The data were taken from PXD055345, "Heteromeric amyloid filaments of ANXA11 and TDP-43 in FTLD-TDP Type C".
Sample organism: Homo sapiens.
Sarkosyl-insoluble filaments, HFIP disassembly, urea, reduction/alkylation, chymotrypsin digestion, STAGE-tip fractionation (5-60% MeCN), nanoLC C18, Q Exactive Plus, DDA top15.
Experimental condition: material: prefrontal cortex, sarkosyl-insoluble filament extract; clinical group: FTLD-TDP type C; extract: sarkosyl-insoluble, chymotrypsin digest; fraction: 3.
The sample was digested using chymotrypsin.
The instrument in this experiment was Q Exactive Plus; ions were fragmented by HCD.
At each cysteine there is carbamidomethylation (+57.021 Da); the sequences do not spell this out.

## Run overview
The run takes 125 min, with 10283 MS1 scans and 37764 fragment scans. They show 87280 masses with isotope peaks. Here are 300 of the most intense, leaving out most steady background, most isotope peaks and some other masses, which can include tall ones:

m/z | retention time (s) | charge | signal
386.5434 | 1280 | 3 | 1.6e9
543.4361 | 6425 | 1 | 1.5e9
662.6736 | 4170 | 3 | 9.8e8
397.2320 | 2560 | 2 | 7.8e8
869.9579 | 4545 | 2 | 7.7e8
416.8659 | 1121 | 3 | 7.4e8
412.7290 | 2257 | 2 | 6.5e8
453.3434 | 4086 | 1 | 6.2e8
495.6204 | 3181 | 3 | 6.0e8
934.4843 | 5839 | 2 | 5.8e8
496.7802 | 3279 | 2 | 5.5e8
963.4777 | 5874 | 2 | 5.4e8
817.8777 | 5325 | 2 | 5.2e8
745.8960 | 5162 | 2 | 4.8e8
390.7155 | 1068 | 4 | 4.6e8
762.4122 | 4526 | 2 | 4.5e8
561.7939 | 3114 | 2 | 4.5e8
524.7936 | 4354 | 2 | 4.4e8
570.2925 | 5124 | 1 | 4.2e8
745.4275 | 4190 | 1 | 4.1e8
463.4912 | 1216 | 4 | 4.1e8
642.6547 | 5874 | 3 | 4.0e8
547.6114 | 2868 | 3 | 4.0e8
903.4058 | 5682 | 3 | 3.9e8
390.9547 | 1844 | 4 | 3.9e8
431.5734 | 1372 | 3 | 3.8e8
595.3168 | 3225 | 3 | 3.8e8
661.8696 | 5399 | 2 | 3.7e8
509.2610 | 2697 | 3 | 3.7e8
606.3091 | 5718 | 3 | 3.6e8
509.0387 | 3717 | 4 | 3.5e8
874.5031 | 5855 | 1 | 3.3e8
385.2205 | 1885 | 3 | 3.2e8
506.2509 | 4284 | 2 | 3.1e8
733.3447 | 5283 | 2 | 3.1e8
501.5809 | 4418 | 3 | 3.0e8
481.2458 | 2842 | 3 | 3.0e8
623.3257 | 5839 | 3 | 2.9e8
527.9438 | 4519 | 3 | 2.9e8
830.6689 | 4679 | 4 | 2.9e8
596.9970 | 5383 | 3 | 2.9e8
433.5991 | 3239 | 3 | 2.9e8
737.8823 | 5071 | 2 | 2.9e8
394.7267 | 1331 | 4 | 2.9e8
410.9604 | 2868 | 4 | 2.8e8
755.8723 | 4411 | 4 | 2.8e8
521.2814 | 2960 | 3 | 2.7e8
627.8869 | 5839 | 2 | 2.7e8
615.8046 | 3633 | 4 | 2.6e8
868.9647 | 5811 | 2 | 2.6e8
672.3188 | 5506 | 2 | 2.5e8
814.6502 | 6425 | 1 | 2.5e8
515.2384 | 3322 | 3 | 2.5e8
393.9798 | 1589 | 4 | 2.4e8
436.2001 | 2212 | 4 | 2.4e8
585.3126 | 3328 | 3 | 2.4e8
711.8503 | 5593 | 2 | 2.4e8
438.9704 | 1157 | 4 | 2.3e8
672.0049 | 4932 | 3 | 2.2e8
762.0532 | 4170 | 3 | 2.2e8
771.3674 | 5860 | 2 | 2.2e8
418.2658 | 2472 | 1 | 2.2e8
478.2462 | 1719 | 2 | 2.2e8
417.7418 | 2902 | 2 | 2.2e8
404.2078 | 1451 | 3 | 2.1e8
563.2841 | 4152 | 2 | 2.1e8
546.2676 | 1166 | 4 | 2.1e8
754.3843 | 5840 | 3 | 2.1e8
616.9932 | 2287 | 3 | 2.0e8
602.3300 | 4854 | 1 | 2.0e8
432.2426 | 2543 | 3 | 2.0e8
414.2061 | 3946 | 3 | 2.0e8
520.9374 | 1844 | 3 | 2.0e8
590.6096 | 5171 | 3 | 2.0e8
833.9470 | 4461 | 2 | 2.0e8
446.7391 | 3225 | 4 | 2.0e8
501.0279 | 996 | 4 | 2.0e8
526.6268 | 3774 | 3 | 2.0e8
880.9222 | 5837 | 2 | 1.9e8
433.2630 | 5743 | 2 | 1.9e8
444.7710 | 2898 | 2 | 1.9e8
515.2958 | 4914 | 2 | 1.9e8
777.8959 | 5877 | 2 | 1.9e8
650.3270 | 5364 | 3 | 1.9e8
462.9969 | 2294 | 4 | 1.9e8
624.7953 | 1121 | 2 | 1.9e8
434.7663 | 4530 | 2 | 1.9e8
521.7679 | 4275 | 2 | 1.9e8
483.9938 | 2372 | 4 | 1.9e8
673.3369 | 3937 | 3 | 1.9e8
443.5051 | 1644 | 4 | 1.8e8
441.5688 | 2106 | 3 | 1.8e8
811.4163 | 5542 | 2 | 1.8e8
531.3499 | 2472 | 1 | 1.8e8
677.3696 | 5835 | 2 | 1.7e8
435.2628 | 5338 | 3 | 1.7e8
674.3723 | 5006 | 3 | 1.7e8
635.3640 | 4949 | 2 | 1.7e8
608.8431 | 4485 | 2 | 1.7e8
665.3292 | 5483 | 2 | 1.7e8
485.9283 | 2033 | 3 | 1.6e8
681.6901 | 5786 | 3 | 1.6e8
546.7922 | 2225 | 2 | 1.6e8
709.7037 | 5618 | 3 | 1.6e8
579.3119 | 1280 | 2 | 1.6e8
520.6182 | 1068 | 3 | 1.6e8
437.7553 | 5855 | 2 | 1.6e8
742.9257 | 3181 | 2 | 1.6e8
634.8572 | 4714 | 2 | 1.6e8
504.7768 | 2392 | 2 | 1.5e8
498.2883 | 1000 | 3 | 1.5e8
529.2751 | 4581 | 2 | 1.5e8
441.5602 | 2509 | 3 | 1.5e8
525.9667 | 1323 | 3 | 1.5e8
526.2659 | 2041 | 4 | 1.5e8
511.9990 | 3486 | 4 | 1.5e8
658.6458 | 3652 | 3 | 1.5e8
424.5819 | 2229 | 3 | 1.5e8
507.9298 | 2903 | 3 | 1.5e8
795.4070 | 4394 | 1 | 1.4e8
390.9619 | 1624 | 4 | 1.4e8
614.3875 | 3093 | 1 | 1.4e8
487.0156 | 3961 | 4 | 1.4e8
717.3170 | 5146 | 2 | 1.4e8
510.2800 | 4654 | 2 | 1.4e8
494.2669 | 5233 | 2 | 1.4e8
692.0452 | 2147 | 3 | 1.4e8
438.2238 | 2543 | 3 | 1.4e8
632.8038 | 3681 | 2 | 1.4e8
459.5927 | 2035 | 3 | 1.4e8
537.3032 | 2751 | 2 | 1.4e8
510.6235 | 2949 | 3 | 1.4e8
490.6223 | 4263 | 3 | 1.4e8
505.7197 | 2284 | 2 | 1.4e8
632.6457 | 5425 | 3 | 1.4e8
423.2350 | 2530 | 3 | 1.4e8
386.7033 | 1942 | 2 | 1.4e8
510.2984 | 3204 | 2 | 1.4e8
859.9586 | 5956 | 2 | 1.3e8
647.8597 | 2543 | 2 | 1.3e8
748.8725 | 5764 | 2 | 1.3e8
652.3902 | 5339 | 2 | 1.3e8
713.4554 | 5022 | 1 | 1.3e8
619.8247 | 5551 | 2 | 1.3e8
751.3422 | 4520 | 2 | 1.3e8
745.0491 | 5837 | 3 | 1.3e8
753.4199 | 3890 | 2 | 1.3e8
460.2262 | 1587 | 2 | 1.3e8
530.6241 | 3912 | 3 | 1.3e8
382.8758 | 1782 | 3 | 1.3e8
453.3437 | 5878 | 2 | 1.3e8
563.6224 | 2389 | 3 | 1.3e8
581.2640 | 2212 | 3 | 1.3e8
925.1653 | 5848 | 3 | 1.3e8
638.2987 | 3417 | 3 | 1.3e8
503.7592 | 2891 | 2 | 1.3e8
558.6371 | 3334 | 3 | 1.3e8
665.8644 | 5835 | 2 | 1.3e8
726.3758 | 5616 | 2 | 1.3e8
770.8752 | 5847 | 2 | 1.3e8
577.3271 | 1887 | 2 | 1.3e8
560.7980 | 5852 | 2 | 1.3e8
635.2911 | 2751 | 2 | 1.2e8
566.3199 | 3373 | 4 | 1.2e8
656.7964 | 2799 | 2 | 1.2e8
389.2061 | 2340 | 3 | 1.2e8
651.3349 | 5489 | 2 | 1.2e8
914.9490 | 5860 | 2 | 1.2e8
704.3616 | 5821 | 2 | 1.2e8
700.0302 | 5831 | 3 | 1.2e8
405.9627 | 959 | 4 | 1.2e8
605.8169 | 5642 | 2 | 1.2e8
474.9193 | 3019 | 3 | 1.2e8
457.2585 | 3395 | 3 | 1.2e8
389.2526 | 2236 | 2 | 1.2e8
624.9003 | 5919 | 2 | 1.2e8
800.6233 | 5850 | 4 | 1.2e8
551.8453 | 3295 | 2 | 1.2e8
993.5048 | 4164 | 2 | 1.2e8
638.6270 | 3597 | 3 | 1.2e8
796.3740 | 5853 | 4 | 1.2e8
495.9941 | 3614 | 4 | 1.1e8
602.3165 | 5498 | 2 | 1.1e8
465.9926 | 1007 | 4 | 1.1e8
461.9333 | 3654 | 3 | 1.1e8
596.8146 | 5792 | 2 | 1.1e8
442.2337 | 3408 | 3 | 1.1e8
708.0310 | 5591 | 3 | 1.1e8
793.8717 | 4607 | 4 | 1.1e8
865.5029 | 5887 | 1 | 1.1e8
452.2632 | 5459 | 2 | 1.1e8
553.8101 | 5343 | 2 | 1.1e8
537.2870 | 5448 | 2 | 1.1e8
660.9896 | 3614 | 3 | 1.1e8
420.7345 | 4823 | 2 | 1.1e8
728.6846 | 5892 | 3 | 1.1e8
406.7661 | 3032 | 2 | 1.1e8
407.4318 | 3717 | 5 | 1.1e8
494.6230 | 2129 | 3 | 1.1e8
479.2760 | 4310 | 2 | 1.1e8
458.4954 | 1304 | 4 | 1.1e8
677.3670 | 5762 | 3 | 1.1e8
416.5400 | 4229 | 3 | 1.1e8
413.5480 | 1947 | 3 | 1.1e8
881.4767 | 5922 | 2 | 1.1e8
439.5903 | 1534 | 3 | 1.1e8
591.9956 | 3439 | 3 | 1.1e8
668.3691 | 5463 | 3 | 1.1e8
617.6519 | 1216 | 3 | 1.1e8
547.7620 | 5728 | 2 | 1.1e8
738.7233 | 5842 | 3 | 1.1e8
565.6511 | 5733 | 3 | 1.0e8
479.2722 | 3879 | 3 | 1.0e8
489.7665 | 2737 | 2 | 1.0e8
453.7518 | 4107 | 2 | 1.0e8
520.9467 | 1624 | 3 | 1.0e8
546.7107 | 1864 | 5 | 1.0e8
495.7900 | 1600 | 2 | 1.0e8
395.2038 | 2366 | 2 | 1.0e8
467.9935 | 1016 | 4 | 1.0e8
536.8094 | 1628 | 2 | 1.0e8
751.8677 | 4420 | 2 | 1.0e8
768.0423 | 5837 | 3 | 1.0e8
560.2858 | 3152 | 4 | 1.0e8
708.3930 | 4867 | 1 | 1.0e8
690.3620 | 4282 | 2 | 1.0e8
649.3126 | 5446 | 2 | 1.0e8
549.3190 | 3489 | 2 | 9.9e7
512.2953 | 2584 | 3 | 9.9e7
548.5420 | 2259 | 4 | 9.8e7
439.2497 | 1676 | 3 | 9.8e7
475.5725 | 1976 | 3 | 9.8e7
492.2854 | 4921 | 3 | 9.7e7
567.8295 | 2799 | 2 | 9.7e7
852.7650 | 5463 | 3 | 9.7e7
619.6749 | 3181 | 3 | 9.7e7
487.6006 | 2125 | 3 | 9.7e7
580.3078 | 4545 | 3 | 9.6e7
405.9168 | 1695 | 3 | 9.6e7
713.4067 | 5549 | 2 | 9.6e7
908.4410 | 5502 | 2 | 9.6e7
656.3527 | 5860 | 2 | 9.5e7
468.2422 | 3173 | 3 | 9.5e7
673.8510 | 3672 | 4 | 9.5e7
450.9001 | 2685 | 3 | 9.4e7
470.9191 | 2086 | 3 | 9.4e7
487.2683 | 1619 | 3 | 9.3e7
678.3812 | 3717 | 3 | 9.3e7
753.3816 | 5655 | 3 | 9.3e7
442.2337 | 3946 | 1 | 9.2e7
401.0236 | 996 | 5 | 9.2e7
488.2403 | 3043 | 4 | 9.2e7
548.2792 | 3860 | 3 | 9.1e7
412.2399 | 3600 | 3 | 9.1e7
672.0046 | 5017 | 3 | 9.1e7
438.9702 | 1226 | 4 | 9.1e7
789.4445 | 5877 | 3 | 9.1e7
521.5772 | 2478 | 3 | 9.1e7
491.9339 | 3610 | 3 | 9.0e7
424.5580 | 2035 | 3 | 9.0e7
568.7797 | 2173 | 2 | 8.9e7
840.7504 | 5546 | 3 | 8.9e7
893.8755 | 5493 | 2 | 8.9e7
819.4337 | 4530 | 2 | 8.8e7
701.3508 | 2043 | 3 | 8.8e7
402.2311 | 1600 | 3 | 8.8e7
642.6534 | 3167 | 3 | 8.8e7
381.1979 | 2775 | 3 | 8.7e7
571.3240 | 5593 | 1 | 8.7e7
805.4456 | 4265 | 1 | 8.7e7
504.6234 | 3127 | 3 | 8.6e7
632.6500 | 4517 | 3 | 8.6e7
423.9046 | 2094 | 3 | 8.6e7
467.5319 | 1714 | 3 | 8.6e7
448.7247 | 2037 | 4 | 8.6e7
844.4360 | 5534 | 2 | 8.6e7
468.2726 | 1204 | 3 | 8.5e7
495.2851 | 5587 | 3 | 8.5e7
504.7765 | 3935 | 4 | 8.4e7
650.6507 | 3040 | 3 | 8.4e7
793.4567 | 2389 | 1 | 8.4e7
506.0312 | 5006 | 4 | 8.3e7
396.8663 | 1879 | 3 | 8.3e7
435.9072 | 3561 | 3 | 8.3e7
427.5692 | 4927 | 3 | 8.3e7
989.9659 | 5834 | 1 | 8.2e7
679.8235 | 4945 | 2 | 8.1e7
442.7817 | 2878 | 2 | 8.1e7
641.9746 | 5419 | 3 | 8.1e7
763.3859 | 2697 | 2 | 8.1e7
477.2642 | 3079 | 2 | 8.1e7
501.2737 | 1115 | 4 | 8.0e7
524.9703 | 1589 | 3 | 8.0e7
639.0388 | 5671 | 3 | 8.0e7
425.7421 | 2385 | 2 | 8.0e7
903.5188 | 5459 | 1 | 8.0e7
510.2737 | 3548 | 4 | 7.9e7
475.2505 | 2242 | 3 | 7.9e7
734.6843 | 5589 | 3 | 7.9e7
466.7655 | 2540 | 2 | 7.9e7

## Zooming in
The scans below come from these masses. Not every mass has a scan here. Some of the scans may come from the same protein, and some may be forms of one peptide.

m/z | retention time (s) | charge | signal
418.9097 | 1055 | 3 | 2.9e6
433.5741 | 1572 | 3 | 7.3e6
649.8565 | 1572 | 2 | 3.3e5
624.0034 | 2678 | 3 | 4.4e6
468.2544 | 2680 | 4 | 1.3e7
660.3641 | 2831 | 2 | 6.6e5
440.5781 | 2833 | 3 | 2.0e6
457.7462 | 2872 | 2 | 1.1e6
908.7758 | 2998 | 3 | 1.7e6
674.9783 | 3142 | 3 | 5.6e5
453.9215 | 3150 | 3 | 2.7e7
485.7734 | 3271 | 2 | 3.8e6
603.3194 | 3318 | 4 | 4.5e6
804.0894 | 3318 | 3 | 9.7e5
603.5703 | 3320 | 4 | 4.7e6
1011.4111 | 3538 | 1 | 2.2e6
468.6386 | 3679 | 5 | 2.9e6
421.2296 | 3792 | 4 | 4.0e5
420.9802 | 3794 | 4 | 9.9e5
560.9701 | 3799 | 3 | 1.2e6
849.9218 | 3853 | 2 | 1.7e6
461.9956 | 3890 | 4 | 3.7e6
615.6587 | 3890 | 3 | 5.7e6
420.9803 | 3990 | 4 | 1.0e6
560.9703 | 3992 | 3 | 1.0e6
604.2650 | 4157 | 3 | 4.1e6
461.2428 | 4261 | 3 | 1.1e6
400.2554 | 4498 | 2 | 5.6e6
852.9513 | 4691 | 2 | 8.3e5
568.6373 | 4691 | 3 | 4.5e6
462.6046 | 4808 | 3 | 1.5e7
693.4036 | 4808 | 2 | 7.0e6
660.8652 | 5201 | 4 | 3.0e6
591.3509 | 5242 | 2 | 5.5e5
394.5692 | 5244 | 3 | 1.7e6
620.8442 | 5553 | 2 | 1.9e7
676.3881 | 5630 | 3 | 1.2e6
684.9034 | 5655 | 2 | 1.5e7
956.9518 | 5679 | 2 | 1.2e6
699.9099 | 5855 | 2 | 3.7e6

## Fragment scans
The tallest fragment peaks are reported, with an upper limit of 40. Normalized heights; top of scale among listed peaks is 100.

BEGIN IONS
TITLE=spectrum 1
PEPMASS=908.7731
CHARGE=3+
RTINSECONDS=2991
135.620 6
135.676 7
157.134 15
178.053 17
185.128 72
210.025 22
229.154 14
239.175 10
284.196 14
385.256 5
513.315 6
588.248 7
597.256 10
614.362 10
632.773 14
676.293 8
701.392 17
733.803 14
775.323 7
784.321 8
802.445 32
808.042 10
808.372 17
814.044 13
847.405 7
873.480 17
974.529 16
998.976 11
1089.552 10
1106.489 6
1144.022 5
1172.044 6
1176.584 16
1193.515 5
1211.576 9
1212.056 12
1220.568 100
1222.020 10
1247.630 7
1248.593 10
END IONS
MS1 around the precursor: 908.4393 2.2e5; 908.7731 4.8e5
Proposed peptides: {"LAVPGSSDSRSSSSSAASDTATSTQRPL selected as M+1": "99%"}
Protein: RNA-binding protein 15 (RBM15, Q96T37)
Fragment ions:
a2+ 157.134
b2+ 185.128
y2+ 229.154
b3+ 284.196
y3+ 385.256
y4+ 513.315
y5+ 614.362
y6+ 701.392
y7+ 802.445
y25+++ 814.044
y8+ 873.480
y9+ 974.529
y20++ 998.976
y10+ 1089.552
y24++ 1172.044
y11+ 1176.584
y25-H2O++ 1211.576
y25-NH3++ 1212.056
y25++ 1220.568
y12+ 1247.630

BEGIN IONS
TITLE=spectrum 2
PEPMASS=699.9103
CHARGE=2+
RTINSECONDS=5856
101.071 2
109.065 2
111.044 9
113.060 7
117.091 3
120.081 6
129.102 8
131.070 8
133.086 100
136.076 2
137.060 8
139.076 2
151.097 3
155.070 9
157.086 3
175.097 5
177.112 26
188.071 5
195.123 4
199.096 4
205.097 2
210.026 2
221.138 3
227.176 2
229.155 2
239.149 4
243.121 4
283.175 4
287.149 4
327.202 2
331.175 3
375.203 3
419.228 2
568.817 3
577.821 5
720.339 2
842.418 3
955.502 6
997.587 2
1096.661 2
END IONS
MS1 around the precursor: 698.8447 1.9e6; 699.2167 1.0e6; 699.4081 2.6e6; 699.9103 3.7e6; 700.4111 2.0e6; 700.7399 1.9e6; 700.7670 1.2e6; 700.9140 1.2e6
Proposed peptides: {"[Acetyl]-MDGRVQLIKALL": "45%", "anything else": "55%"}
Protein: Retrotransposon Gag-like protein 8C (RTL8C, A6ZKI3), if the peptide is right
Fragment ions:
immonium Q 101.071
y2-H2O+ 227.176
b10-H2O++ 568.817
b10++ 577.821
b7+ 842.418
b8+ 955.502

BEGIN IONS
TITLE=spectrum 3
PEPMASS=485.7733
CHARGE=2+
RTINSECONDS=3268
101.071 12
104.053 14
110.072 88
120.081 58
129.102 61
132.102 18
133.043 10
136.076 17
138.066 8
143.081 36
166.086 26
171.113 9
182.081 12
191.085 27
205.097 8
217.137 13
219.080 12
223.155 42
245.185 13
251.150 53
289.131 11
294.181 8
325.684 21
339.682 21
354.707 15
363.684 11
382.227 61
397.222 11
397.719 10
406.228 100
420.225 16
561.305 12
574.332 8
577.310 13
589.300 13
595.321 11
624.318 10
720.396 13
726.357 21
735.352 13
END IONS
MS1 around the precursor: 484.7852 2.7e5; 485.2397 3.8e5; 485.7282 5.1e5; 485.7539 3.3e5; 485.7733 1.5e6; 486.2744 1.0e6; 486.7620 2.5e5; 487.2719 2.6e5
Proposed peptides: {"HLTKDMLL": "99%"}
Protein: Hexokinase-1 (HK1, P19367)
Fragment ions:
immonium M 104.053
immonium H 110.072
y1+ 132.102
a2+ 223.155
y2+ 245.185
b2+ 251.150
b6++ 363.684
b7++ 420.225
b5-H2O+ 577.310
b5+ 595.321
y6+ 720.396
b6+ 726.357

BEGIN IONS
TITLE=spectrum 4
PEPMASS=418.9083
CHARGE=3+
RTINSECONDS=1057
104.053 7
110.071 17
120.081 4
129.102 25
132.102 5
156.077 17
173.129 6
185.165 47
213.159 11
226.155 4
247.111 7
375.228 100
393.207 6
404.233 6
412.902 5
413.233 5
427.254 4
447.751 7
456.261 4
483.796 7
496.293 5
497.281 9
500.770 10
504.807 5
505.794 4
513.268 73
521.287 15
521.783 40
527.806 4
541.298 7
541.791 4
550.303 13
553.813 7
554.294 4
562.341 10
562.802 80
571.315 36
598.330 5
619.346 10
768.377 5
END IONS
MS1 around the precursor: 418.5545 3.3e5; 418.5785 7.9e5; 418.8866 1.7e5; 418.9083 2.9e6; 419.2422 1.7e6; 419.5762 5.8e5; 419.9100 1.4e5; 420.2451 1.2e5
Proposed peptides: {"IVTRPRERPM": "90%"}
Protein: NADH dehydrogenase [ubiquinone] 1 beta subcomplex subunit 9 (NDUFB9, Q9Y6M9)
Fragment ions:
immonium M 104.053
a2+ 185.165
b2+ 213.159
y2+ 247.111
y6++ 393.207
precursor-H2O+++ 412.902
precursor-NH3+++ 413.233
b8-NH3++ 496.293
b8++ 504.807
y8-NH3++ 513.268
y8++ 521.783
y9-NH3++ 562.802
y9++ 571.315
y6-NH3+ 768.377

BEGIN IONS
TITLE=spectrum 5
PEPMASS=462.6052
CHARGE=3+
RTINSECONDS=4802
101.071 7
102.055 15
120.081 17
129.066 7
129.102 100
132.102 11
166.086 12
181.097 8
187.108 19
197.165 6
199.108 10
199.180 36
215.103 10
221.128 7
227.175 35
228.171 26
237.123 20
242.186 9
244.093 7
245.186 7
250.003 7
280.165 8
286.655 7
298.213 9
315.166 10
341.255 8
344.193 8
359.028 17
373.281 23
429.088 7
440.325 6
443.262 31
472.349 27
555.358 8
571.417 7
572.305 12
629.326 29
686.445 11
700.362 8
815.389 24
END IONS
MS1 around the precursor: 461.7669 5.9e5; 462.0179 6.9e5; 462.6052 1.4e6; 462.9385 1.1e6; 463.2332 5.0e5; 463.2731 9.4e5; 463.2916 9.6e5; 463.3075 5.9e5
Proposed peptides: {"KASGVEGADVVKLL": "99%"}
Protein: Hexokinase-1 (HK1, P19367)
Fragment ions:
immonium E 102.055
y1+ 132.102
y2-H2O+ 227.175
int GAD 244.093
y2+ 245.186
b6++ 286.655
b7++ 315.166
int VKL 341.255
b4+ 344.193
y3+ 373.281
int VVKL 440.325
b5+ 443.262
y4+ 472.349
y5+ 571.417
b6+ 572.305
b7+ 629.326
y6+ 686.445
b8+ 700.362
b9+ 815.389

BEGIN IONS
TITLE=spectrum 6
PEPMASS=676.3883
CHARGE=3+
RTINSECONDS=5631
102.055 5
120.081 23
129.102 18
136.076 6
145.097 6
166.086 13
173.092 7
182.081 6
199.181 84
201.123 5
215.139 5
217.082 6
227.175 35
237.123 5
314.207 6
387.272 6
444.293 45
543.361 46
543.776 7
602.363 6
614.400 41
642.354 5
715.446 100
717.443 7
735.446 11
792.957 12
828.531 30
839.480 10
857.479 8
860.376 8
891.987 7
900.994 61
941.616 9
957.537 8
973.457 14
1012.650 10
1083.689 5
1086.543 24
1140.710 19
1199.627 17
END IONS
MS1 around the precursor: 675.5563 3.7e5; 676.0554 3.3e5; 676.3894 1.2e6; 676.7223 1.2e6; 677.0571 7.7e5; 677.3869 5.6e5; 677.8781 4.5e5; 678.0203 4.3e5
Proposed peptides: {"LLSEDGSGKGAALITAVGVRL": "99%"}
Protein: Hexokinase-1 (HK1, P19367)
Fragment ions:
immonium E 102.055
int TA-CO 145.097
int TA 173.092
a2+ 199.181
int LS 201.123
int IT 215.139
int SE 217.082
b2+ 227.175
b3+ 314.207
y3+ 387.272
y4+ 444.293
y5+ 543.361
b12++ 543.776
y6+ 614.400
y7+ 715.446
y16++ 735.446
y17++ 792.957
y8+ 828.531
y18++ 857.479
y19-H2O++ 891.987
y19++ 900.994
y9+ 941.616
y20++ 957.537
y10+ 1012.650
y11+ 1083.689
b12+ 1086.543
y12+ 1140.710
b13+ 1199.627

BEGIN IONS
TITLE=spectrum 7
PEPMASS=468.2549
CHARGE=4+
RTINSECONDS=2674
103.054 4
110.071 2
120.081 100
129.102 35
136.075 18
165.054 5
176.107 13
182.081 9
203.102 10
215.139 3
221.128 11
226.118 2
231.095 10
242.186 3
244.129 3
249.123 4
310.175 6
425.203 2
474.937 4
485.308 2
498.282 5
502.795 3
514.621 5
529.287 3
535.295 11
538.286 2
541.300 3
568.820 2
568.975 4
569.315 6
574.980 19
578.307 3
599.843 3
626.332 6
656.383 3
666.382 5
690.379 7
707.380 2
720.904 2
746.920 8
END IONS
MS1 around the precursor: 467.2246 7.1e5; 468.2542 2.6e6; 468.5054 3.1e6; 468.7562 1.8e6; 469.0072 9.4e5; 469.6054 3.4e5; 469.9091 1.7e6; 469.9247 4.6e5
Proposed peptides: {"FTELKDDQVKKIDKY": "99%"}
Protein: Hexokinase-1 (HK1, P19367)
Fragment ions:
immonium F 120.081
immonium Y 136.075
y1+ 182.081
int TE-CO 203.102
a2+ 221.128
int TE 231.095
int LK 242.186
int KD 244.129
b2+ 249.123
y2+ 310.175
y3+ 425.203
int KKID 485.308
y12+++ 498.282
y8-NH3++ 502.795
y4+ 538.286
y13+++ 541.300
y9++ 568.820
y14+++ 574.980
y10++ 626.332
y5+ 666.382
y11++ 690.379
y12++ 746.920

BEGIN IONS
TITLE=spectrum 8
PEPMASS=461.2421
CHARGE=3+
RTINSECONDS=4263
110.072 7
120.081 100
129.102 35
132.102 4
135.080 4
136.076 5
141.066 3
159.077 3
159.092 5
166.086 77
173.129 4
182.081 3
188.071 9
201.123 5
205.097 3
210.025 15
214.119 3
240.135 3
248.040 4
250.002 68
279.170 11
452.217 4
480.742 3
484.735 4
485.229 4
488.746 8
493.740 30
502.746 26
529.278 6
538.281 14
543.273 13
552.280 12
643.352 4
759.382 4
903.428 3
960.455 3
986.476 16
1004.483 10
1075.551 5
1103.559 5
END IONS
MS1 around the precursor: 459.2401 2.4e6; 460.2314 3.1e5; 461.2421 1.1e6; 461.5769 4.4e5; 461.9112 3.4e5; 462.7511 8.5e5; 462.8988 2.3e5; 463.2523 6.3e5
Proposed peptides: {"KIRDMDSGTVLF": "90%"}
Protein: Protein unc-119 homolog A (UNC119, Q13432)
Fragment ions:
immonium F 120.081
int GT-H2O 141.066
int GT 159.077
y1+ 166.086
int TV-CO 173.129
int TV 201.123
y2+ 279.170
b8++ 452.217
b9-H2O++ 493.740
b9++ 502.746
b10-H2O++ 543.273
b10++ 552.280
b6+ 759.382
b8+ 903.428
b9-H2O+ 986.476
b9+ 1004.483
a10+ 1075.551
b10+ 1103.559

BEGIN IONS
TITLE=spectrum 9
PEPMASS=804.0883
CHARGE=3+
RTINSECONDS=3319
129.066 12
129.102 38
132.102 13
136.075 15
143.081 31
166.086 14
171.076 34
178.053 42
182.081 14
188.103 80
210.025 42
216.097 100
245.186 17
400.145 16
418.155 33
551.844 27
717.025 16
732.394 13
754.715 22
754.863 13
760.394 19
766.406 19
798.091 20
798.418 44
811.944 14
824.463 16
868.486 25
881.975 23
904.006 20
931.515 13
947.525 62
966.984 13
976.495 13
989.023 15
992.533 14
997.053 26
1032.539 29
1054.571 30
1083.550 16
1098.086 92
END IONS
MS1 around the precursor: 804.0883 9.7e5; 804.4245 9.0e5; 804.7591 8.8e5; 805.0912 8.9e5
Proposed peptides: {"NTSDVSAIEKNKEGLHNAKEIL": "90%"}
Protein: Hexokinase-1 (HK1, P19367)
Fragment ions:
y1+ 132.102
a2+ 188.103
b2+ 216.097
y2+ 245.186
b4-H2O+ 400.145
b4+ 418.155
y20+++ 732.394
precursor-H2O+++ 798.091
precursor-NH3+++ 798.418
y14++ 811.944
y7+ 824.463
y15++ 868.486
y16++ 904.006
y17++ 947.525
y18++ 997.053
y19++ 1054.571
b20++ 1083.550
y20++ 1098.086

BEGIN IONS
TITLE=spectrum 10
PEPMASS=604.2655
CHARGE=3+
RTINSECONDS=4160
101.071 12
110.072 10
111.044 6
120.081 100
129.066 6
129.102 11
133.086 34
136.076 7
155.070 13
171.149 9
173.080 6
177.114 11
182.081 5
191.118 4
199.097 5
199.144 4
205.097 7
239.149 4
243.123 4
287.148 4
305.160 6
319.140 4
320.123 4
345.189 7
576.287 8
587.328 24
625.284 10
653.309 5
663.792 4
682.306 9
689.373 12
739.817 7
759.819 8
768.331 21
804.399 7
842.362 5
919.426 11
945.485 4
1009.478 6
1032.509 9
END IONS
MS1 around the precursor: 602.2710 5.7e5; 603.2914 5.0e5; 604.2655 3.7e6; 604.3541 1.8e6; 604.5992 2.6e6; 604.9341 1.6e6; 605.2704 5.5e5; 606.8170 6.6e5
Proposed peptides: {"GAFGDNGCLDDIRTHY": "99%"}
Protein: Hexokinase-1 (HK1, P19367)
Fragment ions:
a2+ 101.071
immonium H 110.072
immonium F 120.081
b2+ 129.066
immonium Y 136.076
y1+ 182.081
int FG 205.097
y2+ 319.140
int FGD 320.123
y5++ 345.189
y4+ 576.287
y10++ 625.284
y11++ 682.306
y5+ 689.373
y12++ 739.817
y13-NH3++ 759.819
y13++ 768.331
y6+ 804.399
y7+ 919.426
y8+ 1032.509

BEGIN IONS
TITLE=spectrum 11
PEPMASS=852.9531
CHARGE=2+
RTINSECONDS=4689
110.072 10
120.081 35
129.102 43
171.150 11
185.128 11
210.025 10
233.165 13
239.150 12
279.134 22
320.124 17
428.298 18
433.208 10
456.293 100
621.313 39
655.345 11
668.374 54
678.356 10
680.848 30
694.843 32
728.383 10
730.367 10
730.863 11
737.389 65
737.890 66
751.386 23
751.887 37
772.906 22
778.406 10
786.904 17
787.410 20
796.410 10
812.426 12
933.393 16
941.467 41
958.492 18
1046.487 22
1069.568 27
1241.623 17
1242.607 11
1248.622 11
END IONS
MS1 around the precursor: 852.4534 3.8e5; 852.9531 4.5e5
Proposed peptides: {"VRSIPDGSEKGDFIAL selected as M+1": "99%"}
Protein: Hexokinase-1 (HK1, P19367)
Fragment ions:
immonium F 120.081
y2-H2O+ 185.128
b2-NH3+ 239.150
int GDF 320.124
a4+ 428.298
int GDFI 433.208
b4+ 456.293
b12++ 621.313
b6+ 668.374
b13++ 694.843
b14++ 751.386
b14++ iso1 751.887
b15++ 786.904
b15++ iso1 787.410
b8+ 812.426
b9+ 941.467
b10+ 1069.568
b12+ 1241.623
y12+ 1248.622

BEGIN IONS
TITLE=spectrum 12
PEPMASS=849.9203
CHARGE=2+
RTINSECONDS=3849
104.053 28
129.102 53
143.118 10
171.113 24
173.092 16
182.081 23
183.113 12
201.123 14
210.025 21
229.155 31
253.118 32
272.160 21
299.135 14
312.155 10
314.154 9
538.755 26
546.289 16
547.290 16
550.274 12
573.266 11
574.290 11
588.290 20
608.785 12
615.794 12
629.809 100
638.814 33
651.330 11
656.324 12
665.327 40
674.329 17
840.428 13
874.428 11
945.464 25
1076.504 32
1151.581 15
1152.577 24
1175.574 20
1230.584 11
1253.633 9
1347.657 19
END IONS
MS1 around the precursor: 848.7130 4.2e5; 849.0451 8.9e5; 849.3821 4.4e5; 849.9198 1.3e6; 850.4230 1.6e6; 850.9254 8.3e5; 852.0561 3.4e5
Proposed peptides: {"LSESGSGKGAAMVTAVAY": "99%"}
Protein: Hexokinase-1 (HK1, P19367)
Fragment ions:
immonium M 104.053
int AV-CO 143.118
int AV 171.113
int TA 173.092
y1+ 182.081
b2-H2O+ 183.113
b2+ 201.123
y2+ 253.118
int VTA 272.160
b3-H2O+ 312.155
b12++ 538.755
b13++ 588.290
b14-H2O++ 629.809
b14++ 638.814
b15-H2O++ 665.327
b15++ 674.329
b10+ 874.428
b11+ 945.464
b12+ 1076.504
b13+ 1175.574
b15+ 1347.657

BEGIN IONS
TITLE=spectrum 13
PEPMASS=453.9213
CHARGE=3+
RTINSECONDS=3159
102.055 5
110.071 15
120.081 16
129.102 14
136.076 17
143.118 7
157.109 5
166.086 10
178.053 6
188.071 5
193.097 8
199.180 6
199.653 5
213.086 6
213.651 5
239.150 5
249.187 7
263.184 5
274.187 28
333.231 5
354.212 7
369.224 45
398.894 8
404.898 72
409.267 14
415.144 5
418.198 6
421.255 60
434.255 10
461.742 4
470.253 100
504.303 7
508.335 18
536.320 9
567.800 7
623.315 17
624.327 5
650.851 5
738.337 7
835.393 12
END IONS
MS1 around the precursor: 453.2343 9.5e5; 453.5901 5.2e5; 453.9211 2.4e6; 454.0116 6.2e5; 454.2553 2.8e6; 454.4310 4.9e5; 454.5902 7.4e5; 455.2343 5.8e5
Proposed peptides: {"RRLVPDSDVRF": "99%"}
Protein: Hexokinase-1 (HK1, P19367)
Fragment ions:
immonium F 120.081
b2++ 157.109
y1+ 166.086
int PD 213.086
b3++ 213.651
b4++ 263.184
b6++ 369.224
b3-NH3+ 409.267
int PDSD 415.144
y7++ 418.198
y3+ 421.255
b8-NH3++ 461.742
b8++ 470.253
b4-NH3+ 508.335
y5+ 623.315
y6+ 738.337
y7+ 835.393

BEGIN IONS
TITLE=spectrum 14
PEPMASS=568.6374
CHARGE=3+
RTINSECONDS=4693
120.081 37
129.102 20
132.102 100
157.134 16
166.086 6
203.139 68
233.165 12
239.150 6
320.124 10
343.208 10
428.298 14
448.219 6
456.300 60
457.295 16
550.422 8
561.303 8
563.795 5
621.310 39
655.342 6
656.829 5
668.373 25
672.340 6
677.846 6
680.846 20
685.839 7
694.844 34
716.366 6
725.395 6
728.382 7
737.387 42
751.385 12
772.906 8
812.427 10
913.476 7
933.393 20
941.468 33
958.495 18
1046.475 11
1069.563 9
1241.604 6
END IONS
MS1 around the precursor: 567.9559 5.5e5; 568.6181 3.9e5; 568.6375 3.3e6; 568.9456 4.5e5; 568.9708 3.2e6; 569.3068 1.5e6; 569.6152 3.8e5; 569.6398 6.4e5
Proposed peptides: {"VRSIPDGSEKGDFIAL": "99%"}
Protein: Hexokinase-1 (HK1, P19367)
Fragment ions:
b2-NH3++ 120.081
y1+ 132.102
y2+ 203.139
b2-NH3+ 239.150
int GDF 320.124
b3+ 343.208
int KGDF 448.219
b11++ 563.795
b12++ 621.310
b6+ 668.373
y13-H2O++ 672.340
b13-H2O++ 685.839
b13++ 694.844
b7+ 725.395
b14++ 751.385
b8+ 812.427
a9+ 913.476
b9+ 941.468
b10+ 1069.563
b12+ 1241.604

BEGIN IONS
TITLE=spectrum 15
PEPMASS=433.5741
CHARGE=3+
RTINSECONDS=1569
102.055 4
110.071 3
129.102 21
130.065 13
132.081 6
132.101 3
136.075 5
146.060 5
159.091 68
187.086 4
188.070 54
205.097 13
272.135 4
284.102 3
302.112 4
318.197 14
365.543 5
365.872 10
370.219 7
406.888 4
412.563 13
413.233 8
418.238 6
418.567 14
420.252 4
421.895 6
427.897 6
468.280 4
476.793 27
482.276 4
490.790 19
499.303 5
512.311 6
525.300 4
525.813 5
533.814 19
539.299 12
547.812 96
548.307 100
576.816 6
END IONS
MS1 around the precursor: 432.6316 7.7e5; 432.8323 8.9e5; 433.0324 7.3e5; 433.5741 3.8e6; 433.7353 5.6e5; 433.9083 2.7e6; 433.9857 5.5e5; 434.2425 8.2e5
Proposed peptides: {"SKRNPRQINW": "90%"}
Protein: Large ribosomal subunit protein eL24 (RPL24, P83731)
Fragment ions:
immonium W 159.091
y1-H2O+ 187.086
y1+ 205.097
y2-NH3+ 302.112
b6++ 370.219
precursor-NH3+++ 427.897
b8-NH3++ 482.276
b8++ 490.790
b9-NH3++ 539.299
b9++ 547.812

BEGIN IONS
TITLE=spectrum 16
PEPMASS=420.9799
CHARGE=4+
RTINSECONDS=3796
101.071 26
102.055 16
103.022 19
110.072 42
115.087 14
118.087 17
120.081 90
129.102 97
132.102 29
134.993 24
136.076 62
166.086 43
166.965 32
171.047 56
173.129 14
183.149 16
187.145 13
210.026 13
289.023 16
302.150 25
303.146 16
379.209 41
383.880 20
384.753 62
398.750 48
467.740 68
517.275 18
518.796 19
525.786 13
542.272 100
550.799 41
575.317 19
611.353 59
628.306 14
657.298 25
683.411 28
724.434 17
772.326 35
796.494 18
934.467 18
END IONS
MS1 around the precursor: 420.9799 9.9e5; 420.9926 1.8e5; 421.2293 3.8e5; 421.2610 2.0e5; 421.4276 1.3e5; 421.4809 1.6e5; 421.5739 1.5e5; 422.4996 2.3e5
Proposed peptides: {"IKKESPLLN[Deamidated]DYRGF": "98%"}
Protein: Retrotransposon Gag-like protein 8C (RTL8C, A6ZKI3)
Fragment ions:
immonium E 102.055
immonium F 120.081
immonium Y 136.076
y1+ 166.086
y3+ 379.209
b7++ 398.750
y4+ 542.272
y5+ 657.298
b6+ 683.411
y6+ 772.326
b7+ 796.494

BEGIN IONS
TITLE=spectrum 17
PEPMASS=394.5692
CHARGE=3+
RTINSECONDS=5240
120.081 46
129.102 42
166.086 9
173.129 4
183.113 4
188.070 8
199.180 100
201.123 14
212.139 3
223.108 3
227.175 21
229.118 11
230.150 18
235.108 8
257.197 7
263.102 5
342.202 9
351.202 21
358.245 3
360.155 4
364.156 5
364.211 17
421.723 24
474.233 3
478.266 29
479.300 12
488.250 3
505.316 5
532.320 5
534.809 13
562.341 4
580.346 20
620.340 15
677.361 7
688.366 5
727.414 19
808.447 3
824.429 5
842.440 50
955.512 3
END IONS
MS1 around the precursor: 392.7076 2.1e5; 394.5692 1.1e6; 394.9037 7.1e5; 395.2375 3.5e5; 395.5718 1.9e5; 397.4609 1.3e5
Proposed peptides: {"ILIDFTKKGF": "99%"}
Protein: Hexokinase-1 (HK1, P19367)
Fragment ions:
immonium F 120.081
y1+ 166.086
a2+ 199.180
int ID-CO 201.123
int TK-H2O 212.139
y2+ 223.108
b2+ 227.175
int ID 229.118
int TK 230.150
int DF-CO 235.108
int KK 257.197
int DF 263.102
int LID 342.202
y3+ 351.202
int TKK 358.245
y6++ 364.211
y7++ 421.723
y8++ 478.266
y4+ 479.300
int FTKK 505.316
y9++ 534.809
y5+ 580.346
y6+ 727.414
y7-H2O+ 824.429
y7+ 842.440

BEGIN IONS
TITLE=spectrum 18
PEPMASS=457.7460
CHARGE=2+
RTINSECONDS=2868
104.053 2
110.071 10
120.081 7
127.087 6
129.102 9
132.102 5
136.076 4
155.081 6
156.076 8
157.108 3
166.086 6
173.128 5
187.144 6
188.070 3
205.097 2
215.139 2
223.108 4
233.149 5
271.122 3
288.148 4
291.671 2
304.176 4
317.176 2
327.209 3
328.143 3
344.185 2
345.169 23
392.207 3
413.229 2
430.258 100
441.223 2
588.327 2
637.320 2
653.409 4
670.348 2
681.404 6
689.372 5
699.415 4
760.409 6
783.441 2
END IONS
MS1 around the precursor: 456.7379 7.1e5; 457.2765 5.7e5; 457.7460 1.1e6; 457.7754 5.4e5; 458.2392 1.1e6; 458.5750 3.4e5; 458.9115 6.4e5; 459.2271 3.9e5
Proposed peptides: {"GPATQVRW": "90%"}
Protein: Host cell factor 1 (HCFC1, P51610) (or a close relative)
Fragment ions:
a2+ 127.087
b2+ 155.081
y1+ 205.097
y4+ 588.327
y5+ 689.372
y6+ 760.409

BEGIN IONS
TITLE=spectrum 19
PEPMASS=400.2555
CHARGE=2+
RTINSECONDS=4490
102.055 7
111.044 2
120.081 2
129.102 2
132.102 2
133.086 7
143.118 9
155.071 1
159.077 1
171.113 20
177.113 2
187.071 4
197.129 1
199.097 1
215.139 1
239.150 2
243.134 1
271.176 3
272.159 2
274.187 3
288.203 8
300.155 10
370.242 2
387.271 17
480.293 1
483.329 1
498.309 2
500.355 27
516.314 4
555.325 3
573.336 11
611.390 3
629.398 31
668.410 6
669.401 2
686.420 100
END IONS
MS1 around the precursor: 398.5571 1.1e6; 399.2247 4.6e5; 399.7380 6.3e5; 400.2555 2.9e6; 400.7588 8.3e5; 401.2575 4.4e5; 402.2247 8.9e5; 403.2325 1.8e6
Proposed peptides: {"LGELVRL": "99%"}
Protein: Hexokinase-1 (HK1, P19367) (or a close relative)
Fragment ions:
immonium E 102.055
y1+ 132.102
a2+ 143.118
int GE-CO 159.077
b2+ 171.113
int GE 187.071
int EL-CO 215.139
int EL 243.134
y2-NH3+ 271.176
a3+ 272.159
y2+ 288.203
b3+ 300.155
y3-NH3+ 370.242
y3+ 387.271
y4-NH3+ 483.329
y4+ 500.355
y5-H2O+ 611.390
y5+ 629.398
b6+ 668.410
y6+ 686.420

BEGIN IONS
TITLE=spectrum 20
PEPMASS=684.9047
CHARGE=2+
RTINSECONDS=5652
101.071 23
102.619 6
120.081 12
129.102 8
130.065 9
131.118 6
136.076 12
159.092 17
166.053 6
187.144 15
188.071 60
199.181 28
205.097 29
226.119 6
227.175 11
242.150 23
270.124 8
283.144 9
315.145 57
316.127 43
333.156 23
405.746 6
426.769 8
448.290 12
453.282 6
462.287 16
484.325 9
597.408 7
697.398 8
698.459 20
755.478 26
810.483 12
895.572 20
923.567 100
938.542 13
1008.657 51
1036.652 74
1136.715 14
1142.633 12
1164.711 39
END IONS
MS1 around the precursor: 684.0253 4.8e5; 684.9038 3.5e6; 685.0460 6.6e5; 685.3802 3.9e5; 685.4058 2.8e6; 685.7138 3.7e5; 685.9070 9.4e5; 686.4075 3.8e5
Proposed peptides: {"LITRLTGPALQW": "99%"}
Protein: Retrotransposon Gag-like protein 8C (RTL8C, A6ZKI3) (or a close relative)
Fragment ions:
immonium Q 101.071
immonium W 159.092
a2+ 199.181
y1+ 205.097
int GPA 226.119
b2+ 227.175
int LQ 242.150
y2-H2O+ 315.145
y2-NH3+ 316.127
y2+ 333.156
b8++ 426.769
b9-H2O++ 453.282
b9++ 462.287
b4+ 484.325
b5+ 597.408
b6+ 698.459
b7+ 755.478
a9+ 895.572
b9+ 923.567
a10+ 1008.657
b10+ 1036.652
a11+ 1136.715
y10+ 1142.633
b11+ 1164.711

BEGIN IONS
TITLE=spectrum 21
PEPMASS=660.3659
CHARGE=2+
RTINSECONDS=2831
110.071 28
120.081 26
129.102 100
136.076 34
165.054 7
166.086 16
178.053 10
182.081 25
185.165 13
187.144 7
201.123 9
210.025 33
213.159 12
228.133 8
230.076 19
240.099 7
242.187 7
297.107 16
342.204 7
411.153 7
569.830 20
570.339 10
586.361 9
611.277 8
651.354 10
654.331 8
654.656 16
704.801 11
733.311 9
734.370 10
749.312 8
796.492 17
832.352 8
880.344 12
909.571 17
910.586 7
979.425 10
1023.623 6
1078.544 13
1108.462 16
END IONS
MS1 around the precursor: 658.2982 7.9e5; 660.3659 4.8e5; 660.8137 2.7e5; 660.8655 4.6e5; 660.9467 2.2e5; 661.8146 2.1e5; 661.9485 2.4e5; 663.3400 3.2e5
Proposed peptides: {"IKKESPLLNDY": "99%"}
Protein: Retrotransposon Gag-like protein 8C (RTL8C, A6ZKI3)
Fragment ions:
immonium Y 136.076
y1+ 182.081
b2+ 242.187
y2+ 297.107
b6++ 342.204
y3+ 411.153
b10++ 569.830
b5+ 586.361
precursor-H2O++ 651.354
y6+ 734.370
b7+ 796.492
b8+ 909.571
b9+ 1023.623
y9+ 1078.544

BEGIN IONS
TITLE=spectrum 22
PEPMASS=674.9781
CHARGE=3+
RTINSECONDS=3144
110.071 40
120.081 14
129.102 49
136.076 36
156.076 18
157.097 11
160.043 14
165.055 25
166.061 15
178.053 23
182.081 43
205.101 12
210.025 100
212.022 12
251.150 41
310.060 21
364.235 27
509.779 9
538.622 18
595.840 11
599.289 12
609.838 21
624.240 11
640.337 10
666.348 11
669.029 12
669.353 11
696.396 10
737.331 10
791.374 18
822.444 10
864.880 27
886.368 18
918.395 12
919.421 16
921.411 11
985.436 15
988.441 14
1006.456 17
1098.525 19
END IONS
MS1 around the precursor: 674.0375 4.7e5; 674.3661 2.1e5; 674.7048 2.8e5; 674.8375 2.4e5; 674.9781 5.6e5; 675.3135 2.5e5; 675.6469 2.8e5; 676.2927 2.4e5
Proposed peptides: {"TMSRSLDGASVNENHEIY": "90%"}
Protein: Isoform 4 of Band 4.1-like protein 3 (EPB41L3, Q9Y2J2-4) (or a close relative)
Fragment ions:
immonium H 110.071
immonium Y 136.076
y1+ 182.081
a2+ 205.101
b7+ 791.374
b16++ 864.880
y7+ 918.395
b9+ 919.421
b17++ 921.411
b10-H2O+ 988.441
b10+ 1006.456

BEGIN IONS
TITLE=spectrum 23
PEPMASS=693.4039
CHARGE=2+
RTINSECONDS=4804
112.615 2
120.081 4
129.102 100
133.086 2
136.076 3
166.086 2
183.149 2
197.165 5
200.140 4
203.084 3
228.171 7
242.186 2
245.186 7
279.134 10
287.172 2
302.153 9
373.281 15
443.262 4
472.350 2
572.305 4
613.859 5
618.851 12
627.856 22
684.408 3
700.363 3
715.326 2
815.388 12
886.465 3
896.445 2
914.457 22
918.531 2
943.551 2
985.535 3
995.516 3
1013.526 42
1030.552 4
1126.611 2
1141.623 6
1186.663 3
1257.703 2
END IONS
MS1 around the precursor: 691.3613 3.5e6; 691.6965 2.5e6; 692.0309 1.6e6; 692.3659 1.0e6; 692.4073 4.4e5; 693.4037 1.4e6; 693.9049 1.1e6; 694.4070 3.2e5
The same neutral mass as scan 5, in a different charge state and at about the same time. The peaks in common include that scan's b5+, b6+, b8+, b9+, y2+, y3+ and y4+.
Proposed peptides: {"KASGVEGADVVKLL": "99%"}
Protein: Hexokinase-1 (HK1, P19367)
Fragment ions:
b2+ 200.140
int VK 228.171
int KL 242.186
y2+ 245.186
b3+ 287.172
y3+ 373.281
b5+ 443.262
y4+ 472.350
b6+ 572.305
b13-H2O++ 618.851
b13++ 627.856
b8+ 700.363
b9+ 815.388
a10+ 886.465
b10-H2O+ 896.445
b10+ 914.457
y9+ 943.551
a11+ 985.535
b11-H2O+ 995.516
b11+ 1013.526
b12+ 1141.623
y12+ 1186.663
y13+ 1257.703

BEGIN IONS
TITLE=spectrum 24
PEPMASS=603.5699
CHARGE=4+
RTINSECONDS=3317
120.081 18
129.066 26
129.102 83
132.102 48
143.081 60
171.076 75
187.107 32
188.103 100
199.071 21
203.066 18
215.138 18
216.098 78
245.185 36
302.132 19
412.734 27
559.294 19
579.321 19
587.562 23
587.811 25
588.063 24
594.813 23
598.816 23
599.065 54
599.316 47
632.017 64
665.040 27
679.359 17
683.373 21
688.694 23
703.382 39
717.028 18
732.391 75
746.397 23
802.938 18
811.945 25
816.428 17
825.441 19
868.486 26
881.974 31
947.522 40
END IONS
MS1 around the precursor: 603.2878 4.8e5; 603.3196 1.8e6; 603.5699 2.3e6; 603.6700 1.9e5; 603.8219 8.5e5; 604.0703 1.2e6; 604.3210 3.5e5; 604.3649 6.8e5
Proposed peptides: {"NTSDVSAIEKNKEGLHNAKEIL selected as M+1": "90%"}
Protein: Hexokinase-1 (HK1, P19367)
Fragment ions:
y1+ 132.102
int VS 187.107
a2+ 188.103
b2-NH3+ 199.071
int SD 203.066
b2+ 216.098
y2+ 245.185
int SDV 302.132
y7++ 412.734
precursor-H2O++++ 598.816
precursor-NH3++++ 599.065
precursor-NH3++++ iso1 599.316
y17+++ 632.017
y18+++ 665.040
y12++ 683.373
y19+++ 703.382
y20+++ 732.391
y14-H2O++ 802.938
y14++ 811.945
y15++ 868.486
y17++ 947.522

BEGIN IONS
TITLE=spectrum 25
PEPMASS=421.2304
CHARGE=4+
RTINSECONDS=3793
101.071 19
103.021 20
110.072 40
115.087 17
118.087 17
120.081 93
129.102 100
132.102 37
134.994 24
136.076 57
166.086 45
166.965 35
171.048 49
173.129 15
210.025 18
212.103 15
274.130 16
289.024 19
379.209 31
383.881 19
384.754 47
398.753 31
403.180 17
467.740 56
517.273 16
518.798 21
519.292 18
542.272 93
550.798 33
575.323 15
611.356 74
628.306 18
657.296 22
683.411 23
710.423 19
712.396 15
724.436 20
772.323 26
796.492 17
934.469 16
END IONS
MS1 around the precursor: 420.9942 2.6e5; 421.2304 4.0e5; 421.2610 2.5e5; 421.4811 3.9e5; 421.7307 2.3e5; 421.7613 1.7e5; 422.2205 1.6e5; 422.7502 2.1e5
Proposed peptides: {"IKKESPLLN[Deamidated]DYRGF selected as M+1": "90%"}
Protein: Retrotransposon Gag-like protein 8C (RTL8C, A6ZKI3)
Fragment ions:
immonium F 120.081
immonium Y 136.076
y1+ 166.086
y3+ 379.209
b7++ 398.753
y4+ 542.272
y5+ 657.296
b6+ 683.411
y6+ 772.323
b7+ 796.492

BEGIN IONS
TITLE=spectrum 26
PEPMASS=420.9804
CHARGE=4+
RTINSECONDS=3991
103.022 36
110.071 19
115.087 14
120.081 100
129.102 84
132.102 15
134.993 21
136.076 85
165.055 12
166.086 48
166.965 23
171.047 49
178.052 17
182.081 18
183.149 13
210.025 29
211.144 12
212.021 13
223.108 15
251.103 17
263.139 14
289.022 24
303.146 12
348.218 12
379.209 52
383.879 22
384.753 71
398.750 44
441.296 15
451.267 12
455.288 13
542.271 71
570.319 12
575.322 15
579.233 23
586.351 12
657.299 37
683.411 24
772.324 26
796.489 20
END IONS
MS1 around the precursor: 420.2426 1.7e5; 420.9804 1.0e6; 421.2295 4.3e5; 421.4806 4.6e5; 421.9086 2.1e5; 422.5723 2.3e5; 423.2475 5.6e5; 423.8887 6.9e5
Same precursor as scan 16, but 3 min later. Shared peaks include scan 16's b6+, b7+, b7++, y1+, y3+, y4+, y5+ and y6+.
Proposed peptides: {"IKKESPLLN[Deamidated]DYRGF": "98%"}
Protein: Retrotransposon Gag-like protein 8C (RTL8C, A6ZKI3)
Fragment ions:
immonium F 120.081
immonium Y 136.076
y1+ 166.086
int PL-CO 183.149
int PL 211.144
y2+ 223.108
y3+ 379.209
b7++ 398.750
b8++ 455.288
y4+ 542.271
b10++ 570.319
b5+ 586.351
y5+ 657.299
b6+ 683.411
y6+ 772.324
b7+ 796.489

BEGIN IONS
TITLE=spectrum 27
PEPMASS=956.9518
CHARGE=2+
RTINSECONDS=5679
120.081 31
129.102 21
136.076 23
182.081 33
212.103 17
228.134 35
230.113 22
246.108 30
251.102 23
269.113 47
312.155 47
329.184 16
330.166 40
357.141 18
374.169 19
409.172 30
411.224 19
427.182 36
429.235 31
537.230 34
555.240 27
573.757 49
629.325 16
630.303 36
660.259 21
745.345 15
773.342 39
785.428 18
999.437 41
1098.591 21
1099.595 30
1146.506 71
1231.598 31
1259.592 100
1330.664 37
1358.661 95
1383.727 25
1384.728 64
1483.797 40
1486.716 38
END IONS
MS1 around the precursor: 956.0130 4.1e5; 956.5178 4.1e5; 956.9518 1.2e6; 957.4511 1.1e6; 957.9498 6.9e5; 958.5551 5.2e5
Proposed peptides: {"DGDTDRLPEFIVQTGSY": "99%"}
Protein: Retrotransposon Gag-like protein 8C (RTL8C, A6ZKI3)
Fragment ions:
immonium F 120.081
immonium Y 136.076
y1+ 182.081
int QT-H2O 212.103
int VQ 228.134
int QT 230.113
int TGS 246.108
y2-H2O+ 251.102
y2+ 269.113
int VQT 329.184
int PEF 374.169
y4-H2O+ 409.172
y4+ 427.182
y5-H2O+ 537.230
y5+ 555.240
b10++ 573.757
b11++ 630.303
b6+ 660.259
a7+ 745.345
b7+ 773.342
b9+ 999.437
b10+ 1146.506
a11+ 1231.598
b11+ 1259.592
a12+ 1330.664
b12+ 1358.661
b13+ 1486.716

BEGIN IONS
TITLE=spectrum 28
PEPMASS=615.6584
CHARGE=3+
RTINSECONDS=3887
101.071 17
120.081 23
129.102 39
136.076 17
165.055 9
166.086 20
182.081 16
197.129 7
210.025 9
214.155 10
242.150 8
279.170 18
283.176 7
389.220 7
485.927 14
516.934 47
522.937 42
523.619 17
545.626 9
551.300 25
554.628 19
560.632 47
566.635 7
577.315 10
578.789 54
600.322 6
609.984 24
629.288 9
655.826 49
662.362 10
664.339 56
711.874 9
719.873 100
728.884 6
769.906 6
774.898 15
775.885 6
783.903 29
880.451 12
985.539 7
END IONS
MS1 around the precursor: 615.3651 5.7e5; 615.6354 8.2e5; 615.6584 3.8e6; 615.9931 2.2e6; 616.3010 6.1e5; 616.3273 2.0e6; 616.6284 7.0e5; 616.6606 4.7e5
Proposed peptides: {"DREIDRGSLNPGKQLF": "90%"}
Protein: Hexokinase-1 (HK1, P19367)
Fragment ions:
immonium Q 101.071
immonium F 120.081
y1+ 166.086
int QL-CO 214.155
int QL 242.150
y2+ 279.170
int PGK 283.176
y3-H2O+ 389.220
y15+++ 577.315
b10++ 578.789
precursor-NH3+++ 609.984
b5+ 629.288
b12++ 655.826
b13++ 719.873
b14-H2O++ 774.898
b14++ 783.903
y9-H2O+ 985.539

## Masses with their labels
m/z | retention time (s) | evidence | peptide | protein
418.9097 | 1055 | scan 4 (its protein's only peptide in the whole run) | IVTRPRERPM | NDUFB9 (rests on one peptide)
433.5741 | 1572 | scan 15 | SKRNPRQINW | RPL24
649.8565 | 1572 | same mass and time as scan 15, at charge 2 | SKRNPRQINW | RPL24
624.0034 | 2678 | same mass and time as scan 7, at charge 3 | FTELKDDQVKKIDKY | HK1
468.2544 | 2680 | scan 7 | FTELKDDQVKKIDKY | HK1
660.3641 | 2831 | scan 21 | IKKESPLLNDY | RTL8C
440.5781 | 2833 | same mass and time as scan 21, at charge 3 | IKKESPLLNDY | RTL8C
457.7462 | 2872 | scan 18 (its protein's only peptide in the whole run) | GPATQVRW | HCFC1 (or a close relative) (rests on one peptide)
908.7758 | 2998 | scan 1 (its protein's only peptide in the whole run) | LAVPGSSDSRSSSSSAASDTATSTQRPL selected as M+1 | RBM15 (rests on one peptide)
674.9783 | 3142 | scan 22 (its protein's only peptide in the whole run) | TMSRSLDGASVNENHEIY | EPB41L3 (or a close relative) (rests on one peptide)
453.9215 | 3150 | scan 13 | RRLVPDSDVRF | HK1
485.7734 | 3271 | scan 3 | HLTKDMLL | HK1
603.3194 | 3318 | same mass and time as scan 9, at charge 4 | NTSDVSAIEKNKEGLHNAKEIL | HK1
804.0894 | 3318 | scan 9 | NTSDVSAIEKNKEGLHNAKEIL | HK1
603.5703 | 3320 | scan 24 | NTSDVSAIEKNKEGLHNAKEIL selected as M+1 | HK1
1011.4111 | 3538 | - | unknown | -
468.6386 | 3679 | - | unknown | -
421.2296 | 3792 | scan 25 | IKKESPLLN[Deamidated]DYRGF selected as M+1 | RTL8C
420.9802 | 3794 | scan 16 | IKKESPLLN[Deamidated]DYRGF | RTL8C
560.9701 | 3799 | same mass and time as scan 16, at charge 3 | IKKESPLLN[Deamidated]DYRGF | RTL8C
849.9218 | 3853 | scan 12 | LSESGSGKGAAMVTAVAY | HK1
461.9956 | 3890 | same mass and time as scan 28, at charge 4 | DREIDRGSLNPGKQLF | HK1
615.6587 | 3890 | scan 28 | DREIDRGSLNPGKQLF | HK1
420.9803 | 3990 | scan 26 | IKKESPLLN[Deamidated]DYRGF | RTL8C
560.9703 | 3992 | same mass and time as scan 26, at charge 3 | IKKESPLLN[Deamidated]DYRGF | RTL8C
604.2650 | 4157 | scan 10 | GAFGDNGCLDDIRTHY | HK1
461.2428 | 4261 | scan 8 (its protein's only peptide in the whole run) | KIRDMDSGTVLF | UNC119 (rests on one peptide)
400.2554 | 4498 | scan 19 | LGELVRL | HK1 (or a close relative)
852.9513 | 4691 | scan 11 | VRSIPDGSEKGDFIAL selected as M+1 | HK1
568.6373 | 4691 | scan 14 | VRSIPDGSEKGDFIAL | HK1
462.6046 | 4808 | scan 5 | KASGVEGADVVKLL | HK1
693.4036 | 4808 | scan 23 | KASGVEGADVVKLL | HK1
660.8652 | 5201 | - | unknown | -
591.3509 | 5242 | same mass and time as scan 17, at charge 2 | ILIDFTKKGF | HK1
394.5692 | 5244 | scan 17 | ILIDFTKKGF | HK1
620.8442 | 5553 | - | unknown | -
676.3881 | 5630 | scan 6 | LLSEDGSGKGAALITAVGVRL | HK1
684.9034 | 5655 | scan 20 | LITRLTGPALQW | RTL8C (or a close relative)
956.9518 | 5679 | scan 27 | DGDTDRLPEFIVQTGSY | RTL8C
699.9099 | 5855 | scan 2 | [Acetyl]-MDGRVQLIKALL (only a guess) | RTL8C, if the peptide is right

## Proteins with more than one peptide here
- Scans 3, 5, 6, 7, 9, 10, 11, 12, 13, 14, 17, 19, 23, 24 and 28: 12 peptides of Hexokinase-1 (HK1, P19367). These scans cover residues 11-25, 68-83, 176-189, 278-293, 302-308, 335-356, 432-442, 444-461, 478-485, 710-725, 757-766 and 891-911 of its 917 residues. 1 of the peptides could also come from a close relative.
- Scans 16, 20, 21, 25, 26 and 27: 4 peptides of Retrotransposon Gag-like protein 8C (RTL8C, A6ZKI3). These scans cover residues 34-50, 68-79 and 84-97 of its 113 residues. 1 of the peptides could also come from a close relative. Scan 2 may belong here too.